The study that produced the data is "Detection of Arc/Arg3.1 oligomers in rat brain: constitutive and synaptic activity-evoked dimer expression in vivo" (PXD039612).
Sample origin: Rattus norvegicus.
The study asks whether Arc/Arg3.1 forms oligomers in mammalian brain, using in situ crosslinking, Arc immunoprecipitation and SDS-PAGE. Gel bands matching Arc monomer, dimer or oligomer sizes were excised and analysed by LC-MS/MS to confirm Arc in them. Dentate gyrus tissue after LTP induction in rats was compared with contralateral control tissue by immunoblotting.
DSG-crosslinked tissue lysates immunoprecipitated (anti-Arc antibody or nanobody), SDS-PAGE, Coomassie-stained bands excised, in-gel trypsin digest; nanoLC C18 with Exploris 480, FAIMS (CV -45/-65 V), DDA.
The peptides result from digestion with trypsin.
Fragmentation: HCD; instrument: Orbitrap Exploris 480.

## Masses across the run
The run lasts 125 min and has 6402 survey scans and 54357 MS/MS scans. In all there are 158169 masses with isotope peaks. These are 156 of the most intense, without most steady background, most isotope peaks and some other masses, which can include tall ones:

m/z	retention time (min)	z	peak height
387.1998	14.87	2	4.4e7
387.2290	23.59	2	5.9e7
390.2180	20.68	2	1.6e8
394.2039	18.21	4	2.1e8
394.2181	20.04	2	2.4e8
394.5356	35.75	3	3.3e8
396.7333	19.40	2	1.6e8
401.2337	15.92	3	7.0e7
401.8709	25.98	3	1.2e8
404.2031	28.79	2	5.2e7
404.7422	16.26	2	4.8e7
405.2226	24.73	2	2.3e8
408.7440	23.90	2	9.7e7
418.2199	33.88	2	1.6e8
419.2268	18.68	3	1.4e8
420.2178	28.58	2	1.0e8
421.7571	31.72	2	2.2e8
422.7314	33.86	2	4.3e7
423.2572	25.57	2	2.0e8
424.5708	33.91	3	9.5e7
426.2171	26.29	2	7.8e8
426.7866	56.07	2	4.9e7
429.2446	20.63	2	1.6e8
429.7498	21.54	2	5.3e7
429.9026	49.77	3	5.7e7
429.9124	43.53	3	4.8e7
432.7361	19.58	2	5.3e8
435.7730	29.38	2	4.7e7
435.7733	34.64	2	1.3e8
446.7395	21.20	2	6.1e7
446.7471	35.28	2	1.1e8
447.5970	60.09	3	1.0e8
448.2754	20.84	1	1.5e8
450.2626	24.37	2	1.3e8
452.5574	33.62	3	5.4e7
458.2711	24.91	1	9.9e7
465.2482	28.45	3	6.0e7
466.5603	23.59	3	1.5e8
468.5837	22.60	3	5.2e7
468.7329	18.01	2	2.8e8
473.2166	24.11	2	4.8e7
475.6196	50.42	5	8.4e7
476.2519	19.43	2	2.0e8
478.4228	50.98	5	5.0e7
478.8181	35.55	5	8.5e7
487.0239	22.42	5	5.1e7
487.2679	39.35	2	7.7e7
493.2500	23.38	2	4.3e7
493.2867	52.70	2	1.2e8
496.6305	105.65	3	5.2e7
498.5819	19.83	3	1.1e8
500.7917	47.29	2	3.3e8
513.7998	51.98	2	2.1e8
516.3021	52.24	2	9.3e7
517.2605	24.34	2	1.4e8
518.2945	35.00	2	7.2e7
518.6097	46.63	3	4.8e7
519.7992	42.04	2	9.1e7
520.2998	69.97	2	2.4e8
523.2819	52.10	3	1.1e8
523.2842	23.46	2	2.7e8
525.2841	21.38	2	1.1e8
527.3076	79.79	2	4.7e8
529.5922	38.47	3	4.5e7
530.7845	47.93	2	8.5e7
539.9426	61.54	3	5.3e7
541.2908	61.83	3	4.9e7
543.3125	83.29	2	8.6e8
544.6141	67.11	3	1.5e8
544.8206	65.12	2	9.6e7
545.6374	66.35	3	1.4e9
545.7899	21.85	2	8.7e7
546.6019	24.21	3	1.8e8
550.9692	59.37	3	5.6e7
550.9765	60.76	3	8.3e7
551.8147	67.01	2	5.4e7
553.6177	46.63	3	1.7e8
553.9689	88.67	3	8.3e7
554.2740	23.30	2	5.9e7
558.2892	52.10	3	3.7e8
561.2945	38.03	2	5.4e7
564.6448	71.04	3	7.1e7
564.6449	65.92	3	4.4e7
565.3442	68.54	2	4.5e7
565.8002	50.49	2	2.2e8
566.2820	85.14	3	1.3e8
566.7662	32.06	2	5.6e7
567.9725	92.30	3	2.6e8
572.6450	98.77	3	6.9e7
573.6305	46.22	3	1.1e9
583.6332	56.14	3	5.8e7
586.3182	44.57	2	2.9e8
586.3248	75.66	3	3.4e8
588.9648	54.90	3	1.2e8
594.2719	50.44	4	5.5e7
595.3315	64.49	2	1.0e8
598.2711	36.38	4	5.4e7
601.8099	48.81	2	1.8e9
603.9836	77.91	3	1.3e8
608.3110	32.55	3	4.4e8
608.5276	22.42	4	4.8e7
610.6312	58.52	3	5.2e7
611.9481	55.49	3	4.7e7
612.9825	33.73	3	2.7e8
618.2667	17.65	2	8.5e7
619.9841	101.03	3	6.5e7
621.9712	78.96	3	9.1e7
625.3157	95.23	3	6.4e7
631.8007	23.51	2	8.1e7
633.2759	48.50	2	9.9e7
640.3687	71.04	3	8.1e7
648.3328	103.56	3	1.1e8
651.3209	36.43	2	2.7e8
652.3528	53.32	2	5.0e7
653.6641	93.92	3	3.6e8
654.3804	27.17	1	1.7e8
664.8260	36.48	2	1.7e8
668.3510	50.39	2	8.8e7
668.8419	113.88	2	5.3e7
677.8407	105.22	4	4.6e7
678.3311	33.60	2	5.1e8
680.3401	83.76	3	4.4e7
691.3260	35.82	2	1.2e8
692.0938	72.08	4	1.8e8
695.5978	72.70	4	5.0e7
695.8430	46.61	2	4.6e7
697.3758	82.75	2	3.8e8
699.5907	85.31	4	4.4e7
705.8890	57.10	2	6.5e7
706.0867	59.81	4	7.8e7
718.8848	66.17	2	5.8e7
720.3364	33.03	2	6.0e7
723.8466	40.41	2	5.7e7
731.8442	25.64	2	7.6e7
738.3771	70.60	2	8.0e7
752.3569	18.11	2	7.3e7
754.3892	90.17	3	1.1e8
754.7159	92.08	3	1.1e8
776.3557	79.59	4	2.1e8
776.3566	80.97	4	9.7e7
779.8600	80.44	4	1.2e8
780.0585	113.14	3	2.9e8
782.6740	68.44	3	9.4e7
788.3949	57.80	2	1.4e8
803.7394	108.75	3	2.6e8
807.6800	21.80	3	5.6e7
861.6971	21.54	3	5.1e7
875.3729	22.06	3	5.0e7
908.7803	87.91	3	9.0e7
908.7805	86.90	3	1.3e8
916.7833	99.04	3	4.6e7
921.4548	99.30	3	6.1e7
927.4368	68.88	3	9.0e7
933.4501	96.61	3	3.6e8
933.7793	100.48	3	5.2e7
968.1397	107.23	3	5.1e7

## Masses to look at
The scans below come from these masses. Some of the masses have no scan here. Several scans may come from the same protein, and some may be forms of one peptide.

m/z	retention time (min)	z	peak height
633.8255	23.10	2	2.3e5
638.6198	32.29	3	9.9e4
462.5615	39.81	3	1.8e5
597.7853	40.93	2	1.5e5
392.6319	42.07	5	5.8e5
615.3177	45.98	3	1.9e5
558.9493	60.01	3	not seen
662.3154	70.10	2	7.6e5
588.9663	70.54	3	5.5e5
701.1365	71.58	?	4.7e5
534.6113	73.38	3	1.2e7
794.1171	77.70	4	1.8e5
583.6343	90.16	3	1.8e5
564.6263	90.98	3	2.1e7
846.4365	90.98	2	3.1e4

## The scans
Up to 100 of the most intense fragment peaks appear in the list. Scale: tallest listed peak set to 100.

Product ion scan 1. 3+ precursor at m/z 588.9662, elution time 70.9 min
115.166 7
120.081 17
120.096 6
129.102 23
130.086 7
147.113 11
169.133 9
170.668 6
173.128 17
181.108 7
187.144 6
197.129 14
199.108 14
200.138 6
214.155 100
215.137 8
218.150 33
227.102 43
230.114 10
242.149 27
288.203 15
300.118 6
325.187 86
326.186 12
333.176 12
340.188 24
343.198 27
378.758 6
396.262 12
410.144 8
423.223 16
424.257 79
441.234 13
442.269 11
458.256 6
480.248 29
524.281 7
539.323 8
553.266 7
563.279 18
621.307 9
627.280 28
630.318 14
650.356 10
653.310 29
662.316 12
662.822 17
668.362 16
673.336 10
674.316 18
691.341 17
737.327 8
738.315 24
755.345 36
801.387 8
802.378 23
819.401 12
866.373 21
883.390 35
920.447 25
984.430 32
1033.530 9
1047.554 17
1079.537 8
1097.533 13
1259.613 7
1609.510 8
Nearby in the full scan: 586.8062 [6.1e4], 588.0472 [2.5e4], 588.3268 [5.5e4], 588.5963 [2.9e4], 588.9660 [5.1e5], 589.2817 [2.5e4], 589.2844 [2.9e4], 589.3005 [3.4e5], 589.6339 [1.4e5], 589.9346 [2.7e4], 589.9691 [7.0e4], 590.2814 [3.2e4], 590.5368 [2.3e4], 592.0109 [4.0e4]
Peak labels: 120.081 (imm F), 129.102 (y1-H2O), 130.086 (y1-NH3), 147.113 (y1), 169.133 (internal-VP-CO), 187.144 (internal-LT-CO), 197.129 (internal-VP), 199.108 (internal-PE-CO), 200.138 (y2-H2O), 214.155 (a2), 215.137 (internal-LT), 218.150 (y2), 227.102 (internal-PE), 230.114 (internal-TQ), 242.149 (b2), 325.187 (b3-H2O), 333.176 (y3), 340.188 (internal-PEL), 343.198 (b3), 424.257 (b4-H2O), 441.234 (internal-PELT), 442.269 (b4), 480.248 (y4), 539.323 (b5), 563.279 (y5-CH4SO), 627.280 (y5), 630.318 (y11-CH4SO^2), 650.356 (b6-H2O), 653.310 (y11-H2O^2), 662.316 (y11^2), 662.822 (y11^2 M+1), 668.362 (b6), 691.341 (y6-CH4SO), 737.327 (y6-H2O), 738.315 (y6-NH3), 755.345 (y6), 819.401 (y7-CH4SO), 866.373 (y7-NH3), 883.390 (y7), 920.447 (y8-CH4SO), 984.430 (y8), 1033.530 (y9-CH4SO), 1079.537 (y9-H2O), 1097.533 (y9)
Top candidate: (cam)-ALTVPELTQQM(ox)FDAK
ID confidence: leaning, 75%
From: Tubulin beta-4B chain (Tubb4b, Q6P9T8) (or a close relative), if the peptide is right

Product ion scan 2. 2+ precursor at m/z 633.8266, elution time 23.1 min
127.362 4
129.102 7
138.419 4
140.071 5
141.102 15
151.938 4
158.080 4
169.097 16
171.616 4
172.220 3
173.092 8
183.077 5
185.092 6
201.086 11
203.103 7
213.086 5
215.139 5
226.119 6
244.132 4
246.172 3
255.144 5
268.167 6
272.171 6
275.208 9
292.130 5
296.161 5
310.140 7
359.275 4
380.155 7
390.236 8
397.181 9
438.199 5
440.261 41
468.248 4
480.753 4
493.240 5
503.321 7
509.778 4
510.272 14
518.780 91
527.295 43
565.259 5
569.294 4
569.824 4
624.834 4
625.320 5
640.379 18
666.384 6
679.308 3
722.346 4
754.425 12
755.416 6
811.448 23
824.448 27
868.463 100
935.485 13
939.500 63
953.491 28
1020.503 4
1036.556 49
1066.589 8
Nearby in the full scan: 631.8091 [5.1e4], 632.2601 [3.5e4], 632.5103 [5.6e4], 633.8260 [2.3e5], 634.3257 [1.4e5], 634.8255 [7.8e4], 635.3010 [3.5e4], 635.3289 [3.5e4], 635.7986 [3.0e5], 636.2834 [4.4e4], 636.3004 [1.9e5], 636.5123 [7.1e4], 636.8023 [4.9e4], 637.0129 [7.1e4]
Peak labels: 141.102 (internal-PA-CO), 169.097 (internal-PA), 185.092 (internal-SP), 203.103 (a2), 213.086 (b2-H2O), 226.119 (internal-PAG), 255.144 (y2-NH3), 272.171 (y2), 310.140 (b3-H2O), 397.181 (internal-PAGGN), 438.199 (b5-H2O), 440.261 (y4), 509.778 (y11-H2O^2), 510.272 (y5-NH3), 518.780 (y11^2), 527.295 (y5), 625.320 (prec-NH3^2), 640.379 (y6), 722.346 (b8-H2O), 754.425 (y7), 811.448 (y8), 868.463 (y9), 939.500 (y10), 1036.556 (y11)
Top candidate: ETPAGGNLSPAPR
ID confidence: confident, 99%
From: Protein PRRC2A (Prrc2a, Q6MG48)

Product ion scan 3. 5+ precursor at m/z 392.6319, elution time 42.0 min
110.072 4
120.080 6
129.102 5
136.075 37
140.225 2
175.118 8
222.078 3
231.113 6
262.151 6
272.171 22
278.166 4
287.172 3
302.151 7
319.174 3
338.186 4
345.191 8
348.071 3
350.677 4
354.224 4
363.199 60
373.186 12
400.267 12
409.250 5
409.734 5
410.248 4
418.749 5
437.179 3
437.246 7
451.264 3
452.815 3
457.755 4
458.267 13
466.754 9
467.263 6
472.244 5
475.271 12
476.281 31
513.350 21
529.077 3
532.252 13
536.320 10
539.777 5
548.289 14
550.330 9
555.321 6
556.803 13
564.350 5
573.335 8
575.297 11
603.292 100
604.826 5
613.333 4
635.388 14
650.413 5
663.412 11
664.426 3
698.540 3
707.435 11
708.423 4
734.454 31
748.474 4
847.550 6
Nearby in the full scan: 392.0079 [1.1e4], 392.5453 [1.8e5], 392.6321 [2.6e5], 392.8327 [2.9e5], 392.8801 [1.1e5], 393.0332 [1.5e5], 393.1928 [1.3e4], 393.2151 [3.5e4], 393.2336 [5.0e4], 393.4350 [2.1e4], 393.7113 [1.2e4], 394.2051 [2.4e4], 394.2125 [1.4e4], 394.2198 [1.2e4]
Peak labels: 110.072 (imm H), 136.075 (imm Y), 175.118 (y1), 272.171 (y2), 354.224 (y6^2), 400.267 (y3), 409.734 (y7-NH3^2), 437.246 (b4), 451.264 (internal-VTHL), 466.754 (y8-NH3^2), 475.271 (y8^2), 513.350 (y4), 548.289 (y9-NH3^2), 550.330 (b5), 556.803 (y9^2), 604.826 (y10-NH3^2), 613.333 (y10^2), 650.413 (y5), 663.412 (b6), 707.435 (y6), 734.454 (b7), 847.550 (b8)
Top candidate: VVTHLLALYNQGHIKPR
ID confidence: confident, 99%
From: Synaptic vesicle membrane protein VAT-1 homolog (Vat1, Q3MIE4)

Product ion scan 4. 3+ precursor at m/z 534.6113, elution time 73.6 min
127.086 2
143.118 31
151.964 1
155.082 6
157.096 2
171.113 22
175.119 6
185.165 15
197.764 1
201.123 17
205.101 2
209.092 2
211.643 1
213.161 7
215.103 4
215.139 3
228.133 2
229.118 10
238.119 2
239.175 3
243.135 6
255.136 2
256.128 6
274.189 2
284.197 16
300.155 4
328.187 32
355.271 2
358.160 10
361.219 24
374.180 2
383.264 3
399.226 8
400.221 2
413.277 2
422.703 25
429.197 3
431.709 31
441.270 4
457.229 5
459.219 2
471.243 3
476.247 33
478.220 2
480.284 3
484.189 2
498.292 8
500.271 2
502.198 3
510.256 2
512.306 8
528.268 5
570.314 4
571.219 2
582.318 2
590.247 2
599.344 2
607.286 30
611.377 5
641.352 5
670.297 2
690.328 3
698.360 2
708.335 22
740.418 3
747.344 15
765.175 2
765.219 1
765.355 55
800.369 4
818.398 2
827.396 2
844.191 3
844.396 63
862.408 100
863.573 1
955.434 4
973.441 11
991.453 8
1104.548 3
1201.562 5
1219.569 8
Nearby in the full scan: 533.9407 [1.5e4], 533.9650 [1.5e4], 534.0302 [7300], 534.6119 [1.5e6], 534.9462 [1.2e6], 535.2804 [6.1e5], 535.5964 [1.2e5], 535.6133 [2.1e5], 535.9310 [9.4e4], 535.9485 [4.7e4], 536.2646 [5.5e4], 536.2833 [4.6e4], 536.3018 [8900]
Peak labels: 127.086 (internal-PG-CO), 143.118 (a2), 155.082 (internal-PG), 171.113 (b2), 175.119 (y1), 185.165 (internal-VL-CO), 201.123 (internal-DL-CO), 213.161 (internal-VL), 215.103 (internal-VD), 215.139 (internal-LE-CO), 229.118 (internal-DL), 238.119 (internal-PGT-H2O), 243.135 (internal-LE), 256.128 (internal-PGT), 274.189 (y2), 284.197 (b3), 328.187 (internal-LVD), 355.271 (a4), 358.160 (internal-DLE), 361.219 (y3), 374.180 (y7-H2O^2), 383.264 (b4), 422.703 (y8-H2O^2), 431.709 (y8^2), 441.270 (internal-LVDL), 457.229 (internal-VDLE), 459.219 (y4-NH3), 476.247 (y4), 480.284 (b5-H2O), 498.292 (b5), 502.198 (internal-PGTMD), 607.286 (y5), 611.377 (b6), 690.328 (y6-H2O), 708.335 (y6), 740.418 (b7), 747.344 (y7-H2O), 765.355 (y7), 844.396 (y8-H2O), 862.408 (y8), 973.441 (y9-H2O), 991.453 (y9), 1104.548 (y10), 1201.562 (y11-H2O), 1219.569 (y11)
Top candidate: AVLVDLEPGTMDSVR
ID confidence: confident, 99%
From: Tubulin beta-4B chain (Tubb4b, Q6P9T8)

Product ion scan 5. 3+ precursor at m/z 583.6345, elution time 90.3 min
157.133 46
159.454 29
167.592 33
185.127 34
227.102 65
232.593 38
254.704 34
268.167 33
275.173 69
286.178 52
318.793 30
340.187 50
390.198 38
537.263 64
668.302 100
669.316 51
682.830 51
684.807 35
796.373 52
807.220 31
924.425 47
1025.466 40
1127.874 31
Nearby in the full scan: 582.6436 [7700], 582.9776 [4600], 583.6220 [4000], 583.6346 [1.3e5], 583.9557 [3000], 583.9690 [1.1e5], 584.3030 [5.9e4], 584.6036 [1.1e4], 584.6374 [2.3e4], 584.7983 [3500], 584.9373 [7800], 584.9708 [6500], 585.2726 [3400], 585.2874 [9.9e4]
Peak labels: 157.133 (a2), 185.127 (b2), 227.102 (internal-PE), 268.167 (b3-H2O), 275.173 (y2), 286.178 (b3), 340.187 (internal-PEL), 390.198 (y3), 537.263 (y4), 668.302 (y5), 682.830 (y11^2), 796.373 (y6), 924.425 (y7), 1025.466 (y8)
Top candidate: ALTVPELTQQMFDAK(cam)
ID confidence: leaning, 65%
From: Tubulin beta-4B chain (Tubb4b, Q6P9T8) (or a close relative), if the peptide is right

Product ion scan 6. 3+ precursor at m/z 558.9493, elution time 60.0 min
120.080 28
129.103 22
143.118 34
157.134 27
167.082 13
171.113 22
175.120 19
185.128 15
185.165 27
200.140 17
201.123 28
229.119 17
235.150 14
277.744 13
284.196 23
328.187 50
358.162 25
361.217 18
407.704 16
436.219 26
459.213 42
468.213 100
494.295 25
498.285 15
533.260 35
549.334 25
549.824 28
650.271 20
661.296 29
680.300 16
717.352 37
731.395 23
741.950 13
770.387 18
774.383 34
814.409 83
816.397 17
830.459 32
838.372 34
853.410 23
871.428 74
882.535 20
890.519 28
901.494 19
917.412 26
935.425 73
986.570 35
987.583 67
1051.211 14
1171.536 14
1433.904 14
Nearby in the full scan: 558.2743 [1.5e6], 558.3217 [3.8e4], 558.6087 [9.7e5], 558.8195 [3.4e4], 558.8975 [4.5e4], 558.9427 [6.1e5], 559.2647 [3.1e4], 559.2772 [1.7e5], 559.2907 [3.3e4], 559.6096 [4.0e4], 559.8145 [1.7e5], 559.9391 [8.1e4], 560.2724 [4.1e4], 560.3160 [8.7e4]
Relative to scan 4, this peptide measures about 73.01 Da heavier. The peaks in common include that scan's b2, b3, b5, y1 and y3. Shifted by that mass, divided by the ion's charge: scan 4's y5 to 680.300, y7 to 838.372, y8 to 935.425, y8^2 to 468.213.
Peak labels: 143.118 (a2), 171.113 (b2), 175.120 (y1), 284.196 (b3), 328.187 (internal-LVD), 358.162 (internal-DLE), 361.217 (y3), 436.219 (y8-CH4SO^2), 459.213 (y8-H2O^2), 468.213 (y8^2), 498.285 (b5), 533.260 (y4), 680.300 (y5), 717.352 (y6-CH4SO), 838.372 (y7), 871.428 (y8-CH4SO), 917.412 (y8-H2O), 935.425 (y8)
Top candidate: AVLVDLEPGTM(ox)D(cam)SVR
ID confidence: leaning, 75%
From: Tubulin beta-4B chain (Tubb4b, Q6P9T8), if the peptide is right

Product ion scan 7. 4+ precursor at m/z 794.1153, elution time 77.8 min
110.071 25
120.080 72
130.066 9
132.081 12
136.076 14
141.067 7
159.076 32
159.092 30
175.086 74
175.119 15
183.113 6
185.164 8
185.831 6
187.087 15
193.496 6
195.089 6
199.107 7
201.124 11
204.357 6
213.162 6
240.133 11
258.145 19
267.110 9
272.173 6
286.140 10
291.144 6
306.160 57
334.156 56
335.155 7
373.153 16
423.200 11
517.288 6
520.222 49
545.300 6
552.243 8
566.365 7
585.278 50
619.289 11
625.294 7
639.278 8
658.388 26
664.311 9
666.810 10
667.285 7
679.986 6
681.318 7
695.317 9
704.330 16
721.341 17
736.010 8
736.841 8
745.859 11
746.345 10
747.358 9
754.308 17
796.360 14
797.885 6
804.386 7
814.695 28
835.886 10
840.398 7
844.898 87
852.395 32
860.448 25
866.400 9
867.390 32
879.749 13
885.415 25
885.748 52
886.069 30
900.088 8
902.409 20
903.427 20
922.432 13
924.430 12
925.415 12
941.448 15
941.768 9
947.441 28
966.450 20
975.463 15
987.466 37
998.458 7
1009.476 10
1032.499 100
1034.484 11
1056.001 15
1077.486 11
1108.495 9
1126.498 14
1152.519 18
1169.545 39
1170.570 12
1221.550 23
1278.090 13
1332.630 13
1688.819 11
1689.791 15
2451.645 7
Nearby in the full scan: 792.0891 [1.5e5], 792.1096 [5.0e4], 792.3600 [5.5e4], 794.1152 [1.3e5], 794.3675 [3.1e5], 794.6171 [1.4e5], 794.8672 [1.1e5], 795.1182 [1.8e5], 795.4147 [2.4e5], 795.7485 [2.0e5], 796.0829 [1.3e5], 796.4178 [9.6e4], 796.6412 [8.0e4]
Peak labels: 110.071 (imm H), 120.080 (imm F), 136.076 (imm Y), 141.067 (internal-TG-H2O), 159.076 (internal-TG), 159.092 (imm W), 175.119 (y1), 183.113 (internal-IS-H2O), 185.164 (internal-VI-CO), 195.089 (internal-HG), 199.107 (internal-PT), 201.124 (internal-IS), 213.162 (internal-VI), 258.145 (internal-E(cam)V-CO), 267.110 (internal-EH), 286.140 (internal-E(cam)V), 306.160 (a2), 334.156 (b2), 373.153 (internal-WE(cam)), 423.200 (internal-HGID), 520.222 (b3), 545.300 (y4), 585.278 (y10^2), 619.289 (b4), 658.388 (y5), 664.311 (y24^4), 666.810 (y11^2), 704.330 (y19^3), 736.841 (y13-H2O^2), 745.859 (y13^2), 747.358 (y20^3), 796.360 (y14^2), 814.695 (y22^3), 835.886 (y15-H2O^2), 844.898 (y15^2), 852.395 (y23^3), 860.448 (y7), 885.415 (y24^3), 885.748 (y24^3 M+1), 902.409 (y16^2), 947.441 (y25^3), 975.463 (y8), 987.466 (y18^2), 1009.476 (y26^3), 1032.499 (y9), 1056.001 (y19^2), 1152.519 (y10-NH3), 1169.545 (y10), 1221.550 (y22^2), 1278.090 (y23^2), 1332.630 (y11), 1688.819 (y15)
Top candidate: FWE(cam)VISDEHGIDPTGTYHGDSDLQLER
ID confidence: fairly confident, 85%
From: Tubulin beta-4B chain (Tubb4b, Q6P9T8)

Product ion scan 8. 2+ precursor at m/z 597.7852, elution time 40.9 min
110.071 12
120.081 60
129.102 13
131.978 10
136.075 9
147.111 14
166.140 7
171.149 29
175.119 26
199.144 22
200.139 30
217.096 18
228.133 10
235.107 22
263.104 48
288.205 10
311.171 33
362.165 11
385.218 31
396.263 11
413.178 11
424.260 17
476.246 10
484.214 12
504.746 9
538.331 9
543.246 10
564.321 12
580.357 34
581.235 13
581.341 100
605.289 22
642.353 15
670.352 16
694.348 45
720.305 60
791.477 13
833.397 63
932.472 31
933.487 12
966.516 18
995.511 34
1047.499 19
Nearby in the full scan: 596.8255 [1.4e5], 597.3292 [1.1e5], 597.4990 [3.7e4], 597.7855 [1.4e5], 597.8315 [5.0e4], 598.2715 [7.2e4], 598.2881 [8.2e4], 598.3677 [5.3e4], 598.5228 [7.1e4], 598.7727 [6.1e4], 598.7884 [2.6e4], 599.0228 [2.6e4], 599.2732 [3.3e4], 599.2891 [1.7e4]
Peak labels: 120.081 (imm F), 129.102 (y1-H2O), 147.111 (y1), 235.107 (a2), 263.104 (b2), 362.165 (b3), 476.246 (y4), 605.289 (y5), 720.305 (y6), 833.397 (y7), 932.472 (y8), 1047.499 (y9)
Top candidate: FDVLDENQSK
ID confidence: confident, 99%
From: TNF receptor associated factor 7 (Traf7, A0A8I6AMJ5)

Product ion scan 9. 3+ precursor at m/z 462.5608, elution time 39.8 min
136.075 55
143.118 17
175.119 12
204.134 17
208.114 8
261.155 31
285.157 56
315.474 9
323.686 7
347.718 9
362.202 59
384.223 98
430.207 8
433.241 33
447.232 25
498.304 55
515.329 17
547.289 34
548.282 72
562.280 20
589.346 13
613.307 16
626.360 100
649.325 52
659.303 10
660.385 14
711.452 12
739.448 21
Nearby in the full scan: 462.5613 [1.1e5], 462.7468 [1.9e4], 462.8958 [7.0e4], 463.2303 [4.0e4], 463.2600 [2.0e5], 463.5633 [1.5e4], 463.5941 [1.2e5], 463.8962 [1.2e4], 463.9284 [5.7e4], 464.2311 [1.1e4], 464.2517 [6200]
Peak labels: 136.075 (imm Y), 143.118 (a1), 204.134 (y2), 261.155 (y3), 285.157 (b2), 362.202 (y4), 384.223 (b3), 433.241 (y5), 547.289 (b4), 562.280 (y6), 659.303 (y7-NH3)
Top candidate: (cam)-INVYYNEATGGK
ID confidence: leaning, 75%
From: Tubulin beta-4B chain (Tubb4b, Q6P9T8), if the peptide is right

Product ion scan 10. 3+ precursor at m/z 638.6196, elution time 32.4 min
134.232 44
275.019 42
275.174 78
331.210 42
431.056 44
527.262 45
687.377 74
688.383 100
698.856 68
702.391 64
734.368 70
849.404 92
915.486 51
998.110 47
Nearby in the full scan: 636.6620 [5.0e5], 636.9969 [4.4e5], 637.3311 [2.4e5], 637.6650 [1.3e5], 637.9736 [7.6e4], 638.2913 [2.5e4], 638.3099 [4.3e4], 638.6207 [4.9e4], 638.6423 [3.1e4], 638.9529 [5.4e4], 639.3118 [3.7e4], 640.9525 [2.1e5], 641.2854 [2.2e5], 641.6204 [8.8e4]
Peak labels: 331.210 (y3), 698.856 (y13^2), 734.368 (y14^2), 849.404 (y16^2), 915.486 (y8)
Top candidate: SEDDAASGEHDVQIEGVR
ID confidence: fairly confident, 90%
From: Synaptic vesicle 2-related protein (Svop, Q9Z2I7)

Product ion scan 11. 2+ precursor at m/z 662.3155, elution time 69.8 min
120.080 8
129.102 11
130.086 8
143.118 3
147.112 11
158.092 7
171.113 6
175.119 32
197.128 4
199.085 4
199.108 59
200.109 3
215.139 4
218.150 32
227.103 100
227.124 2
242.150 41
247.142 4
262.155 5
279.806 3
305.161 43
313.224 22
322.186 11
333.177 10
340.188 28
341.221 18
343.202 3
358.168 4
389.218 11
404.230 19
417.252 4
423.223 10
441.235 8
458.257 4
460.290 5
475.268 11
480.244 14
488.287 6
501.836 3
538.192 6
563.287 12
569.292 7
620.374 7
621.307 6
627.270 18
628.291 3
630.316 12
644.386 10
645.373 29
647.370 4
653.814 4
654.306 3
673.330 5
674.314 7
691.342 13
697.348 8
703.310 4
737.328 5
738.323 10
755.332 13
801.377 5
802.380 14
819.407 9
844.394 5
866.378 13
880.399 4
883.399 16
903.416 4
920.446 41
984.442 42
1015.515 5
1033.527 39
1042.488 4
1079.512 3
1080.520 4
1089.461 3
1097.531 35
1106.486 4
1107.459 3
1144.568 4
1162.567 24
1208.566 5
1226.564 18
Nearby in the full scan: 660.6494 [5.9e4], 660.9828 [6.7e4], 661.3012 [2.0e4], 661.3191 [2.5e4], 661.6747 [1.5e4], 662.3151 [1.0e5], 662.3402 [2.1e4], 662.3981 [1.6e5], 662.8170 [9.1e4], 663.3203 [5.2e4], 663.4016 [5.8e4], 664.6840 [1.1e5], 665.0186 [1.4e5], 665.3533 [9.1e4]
Peak labels: 120.080 (imm F), 129.102 (y1-H2O), 130.086 (y1-NH3), 147.112 (y1), 197.128 (internal-LT-H2O), 199.108 (a2), 215.139 (internal-LT), 218.150 (y2), 227.103 (b2), 333.177 (y3), 340.188 (b3), 423.223 (b4-H2O), 441.235 (b4), 480.244 (y4), 569.292 (b5), 627.270 (y5), 630.316 (prec-CH4SO^2), 653.814 (prec-NH3^2), 691.342 (y6-CH4SO), 697.348 (b6), 737.328 (y6-H2O), 738.323 (y6-NH3), 755.332 (y6), 844.394 (b7), 866.378 (y7-NH3), 883.399 (y7), 920.446 (y8-CH4SO), 984.442 (y8), 1033.527 (y9-CH4SO), 1042.488 (b9-CH4SO), 1079.512 (y9-H2O), 1080.520 (y9-NH3), 1089.461 (b9-NH3), 1097.531 (y9), 1106.486 (b9), 1162.567 (y10-CH4SO), 1208.566 (y10-H2O), 1226.564 (y10)
Top candidate: PELTQQM(ox)FDAK
ID confidence: confident, 99%
From: Tubulin beta-4B chain (Tubb4b, Q6P9T8) (or a close relative)

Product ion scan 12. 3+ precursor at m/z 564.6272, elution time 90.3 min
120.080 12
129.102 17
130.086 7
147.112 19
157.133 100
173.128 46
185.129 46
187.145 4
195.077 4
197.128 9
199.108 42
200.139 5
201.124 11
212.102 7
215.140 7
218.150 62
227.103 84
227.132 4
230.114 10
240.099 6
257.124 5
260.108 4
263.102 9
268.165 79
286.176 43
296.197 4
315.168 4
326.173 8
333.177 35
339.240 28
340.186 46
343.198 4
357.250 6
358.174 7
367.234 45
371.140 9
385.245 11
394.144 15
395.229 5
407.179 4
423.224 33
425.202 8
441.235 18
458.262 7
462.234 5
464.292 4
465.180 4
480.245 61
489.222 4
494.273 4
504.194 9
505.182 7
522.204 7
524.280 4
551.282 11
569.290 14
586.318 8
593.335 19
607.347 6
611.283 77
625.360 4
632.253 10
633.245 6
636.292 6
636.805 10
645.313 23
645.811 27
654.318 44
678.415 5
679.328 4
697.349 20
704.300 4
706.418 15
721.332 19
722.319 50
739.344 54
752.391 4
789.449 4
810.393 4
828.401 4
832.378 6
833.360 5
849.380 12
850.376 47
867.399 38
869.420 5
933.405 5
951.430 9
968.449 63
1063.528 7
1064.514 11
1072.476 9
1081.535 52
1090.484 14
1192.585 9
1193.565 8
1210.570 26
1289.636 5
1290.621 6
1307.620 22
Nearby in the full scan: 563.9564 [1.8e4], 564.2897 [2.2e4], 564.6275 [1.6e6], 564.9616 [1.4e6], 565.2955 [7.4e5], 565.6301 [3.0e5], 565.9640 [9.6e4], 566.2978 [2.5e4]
Compared with scan 11, the neutral mass is about 368.24 Da heavier. The peaks in common include that scan's y1, y2, y3 and y4.
Peak labels: 120.080 (imm F), 129.102 (y1-H2O), 130.086 (y1-NH3), 147.112 (y1), 157.133 (a2), 185.129 (b2), 187.145 (internal-LT-CO), 197.128 (internal-VP), 199.108 (internal-PE-CO), 200.139 (y2-H2O), 201.124 (y2-NH3), 212.102 (internal-TQ-H2O), 215.140 (internal-LT), 218.150 (y2), 227.103 (internal-PE), 230.114 (internal-TQ), 257.124 (internal-QQ), 260.108 (internal-QM), 263.102 (internal-FD), 268.165 (b3-H2O), 286.176 (b3), 315.168 (y3-H2O), 326.173 (internal-VPE), 333.177 (y3), 340.186 (internal-PEL), 343.198 (internal-LTQ), 357.250 (a4), 358.174 (internal-TQQ), 367.234 (b4-H2O), 385.245 (b4), 394.144 (internal-MFD), 425.202 (y7-H2O^2), 441.235 (internal-PELT), 462.234 (y4-H2O), 465.180 (internal-MFDA), 480.245 (y4), 522.204 (internal-QMFD), 569.290 (internal-PELTQ), 593.335 (b6-H2O), 611.283 (y5), 645.313 (y11-H2O^2), 645.811 (y11-NH3^2), 654.318 (y11^2), 697.349 (internal-PELTQQ), 706.418 (b7-H2O), 721.332 (y6-H2O), 722.319 (y6-NH3), 739.344 (y6), 850.376 (y7-NH3), 867.399 (y7), 951.430 (y8-NH3), 968.449 (y8), 1063.528 (y9-H2O), 1064.514 (y9-NH3), 1081.535 (y9), 1210.570 (y10), 1307.620 (y11)
Top candidate: ALTVPELTQQMFDAK
ID confidence: confident, 99%
From: Tubulin beta-4B chain (Tubb4b, Q6P9T8) (or a close relative)

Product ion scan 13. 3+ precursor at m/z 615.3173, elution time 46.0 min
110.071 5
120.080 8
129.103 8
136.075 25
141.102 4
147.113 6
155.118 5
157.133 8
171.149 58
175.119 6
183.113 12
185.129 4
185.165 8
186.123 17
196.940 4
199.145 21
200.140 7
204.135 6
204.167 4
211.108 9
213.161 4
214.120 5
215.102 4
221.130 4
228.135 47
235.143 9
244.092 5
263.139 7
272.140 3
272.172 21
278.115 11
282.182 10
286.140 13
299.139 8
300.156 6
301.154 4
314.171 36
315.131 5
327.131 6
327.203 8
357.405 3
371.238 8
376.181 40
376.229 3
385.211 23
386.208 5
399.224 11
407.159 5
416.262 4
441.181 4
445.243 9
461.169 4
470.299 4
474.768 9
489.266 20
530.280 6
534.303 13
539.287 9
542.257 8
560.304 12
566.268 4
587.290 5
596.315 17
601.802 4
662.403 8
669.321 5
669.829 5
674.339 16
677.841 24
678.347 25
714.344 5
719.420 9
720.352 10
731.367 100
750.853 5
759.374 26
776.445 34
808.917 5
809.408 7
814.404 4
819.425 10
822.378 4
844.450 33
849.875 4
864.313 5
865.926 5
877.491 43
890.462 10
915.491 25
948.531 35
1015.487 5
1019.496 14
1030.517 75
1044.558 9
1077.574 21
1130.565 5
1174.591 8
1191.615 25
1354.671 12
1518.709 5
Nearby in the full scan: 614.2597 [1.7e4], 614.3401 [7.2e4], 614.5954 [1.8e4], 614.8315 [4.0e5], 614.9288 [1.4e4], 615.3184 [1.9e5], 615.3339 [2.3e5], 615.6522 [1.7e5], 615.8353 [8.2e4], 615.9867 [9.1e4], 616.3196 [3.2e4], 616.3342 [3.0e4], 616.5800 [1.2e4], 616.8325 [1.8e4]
Peak labels: 136.075 (imm Y), 175.119 (y1), 186.123 (y3^2), 200.140 (a2), 211.108 (b2-NH3), 228.135 (b2), 272.172 (y2), 315.131 (internal-NEA), 327.203 (b3), 371.238 (y3), 407.159 (internal-YNE), 441.181 (internal-YYN), 474.768 (y9^2), 530.280 (y10-H2O^2), 534.303 (y4), 539.287 (y10^2), 596.315 (y11^2), 662.403 (y5), 669.321 (y12-NH3^2), 677.841 (y12^2), 678.347 (y12^2 M+1), 719.420 (y6), 750.853 (y13-NH3^2), 759.374 (y13^2), 776.445 (y7), 808.917 (y14^2), 865.926 (y15^2), 877.491 (y8), 948.531 (y9), 1077.574 (y10), 1174.591 (y11-NH3), 1191.615 (y11), 1354.671 (y12)
Top candidate: INVYYNEATGGKYVPR
ID confidence: confident, 99%
From: Tubulin beta-4B chain (Tubb4b, Q6P9T8)

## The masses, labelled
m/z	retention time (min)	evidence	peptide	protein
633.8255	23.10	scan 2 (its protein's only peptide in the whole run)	ETPAGGNLSPAPR	Prrc2a (rests on one peptide)
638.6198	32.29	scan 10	SEDDAASGEHDVQIEGVR	Svop
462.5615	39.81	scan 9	(cam)-INVYYNEATGGK (uncertain)	Tubb4b, if the peptide is right
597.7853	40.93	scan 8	FDVLDENQSK	Traf7
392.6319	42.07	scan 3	VVTHLLALYNQGHIKPR	Vat1
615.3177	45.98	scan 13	INVYYNEATGGKYVPR	Tubb4b
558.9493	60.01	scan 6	AVLVDLEPGTM(ox)D(cam)SVR (uncertain)	Tubb4b, if the peptide is right
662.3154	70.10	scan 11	PELTQQM(ox)FDAK	Tubb4b (or a close relative)
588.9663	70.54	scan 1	(cam)-ALTVPELTQQM(ox)FDAK (uncertain)	Tubb4b (or a close relative), if the peptide is right
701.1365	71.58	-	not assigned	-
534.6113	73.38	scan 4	AVLVDLEPGTMDSVR	Tubb4b
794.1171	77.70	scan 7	FWE(cam)VISDEHGIDPTGTYHGDSDLQLER	Tubb4b
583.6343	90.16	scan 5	ALTVPELTQQMFDAK(cam) (uncertain)	Tubb4b (or a close relative), if the peptide is right
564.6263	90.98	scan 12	ALTVPELTQQMFDAK	Tubb4b (or a close relative)
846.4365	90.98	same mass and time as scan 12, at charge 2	ALTVPELTQQMFDAK	Tubb4b (or a close relative)

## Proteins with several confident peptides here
- Scans 4, 7, 11, 12 and 13: 5 peptides of Tubulin beta-4B chain (Tubb4b, Q6P9T8). These scans cover residues 20-77 and 283-297 of its 445 residues. 2 of the peptides could also come from a close relative. Scans 1, 5, 6 and 9 may belong here too.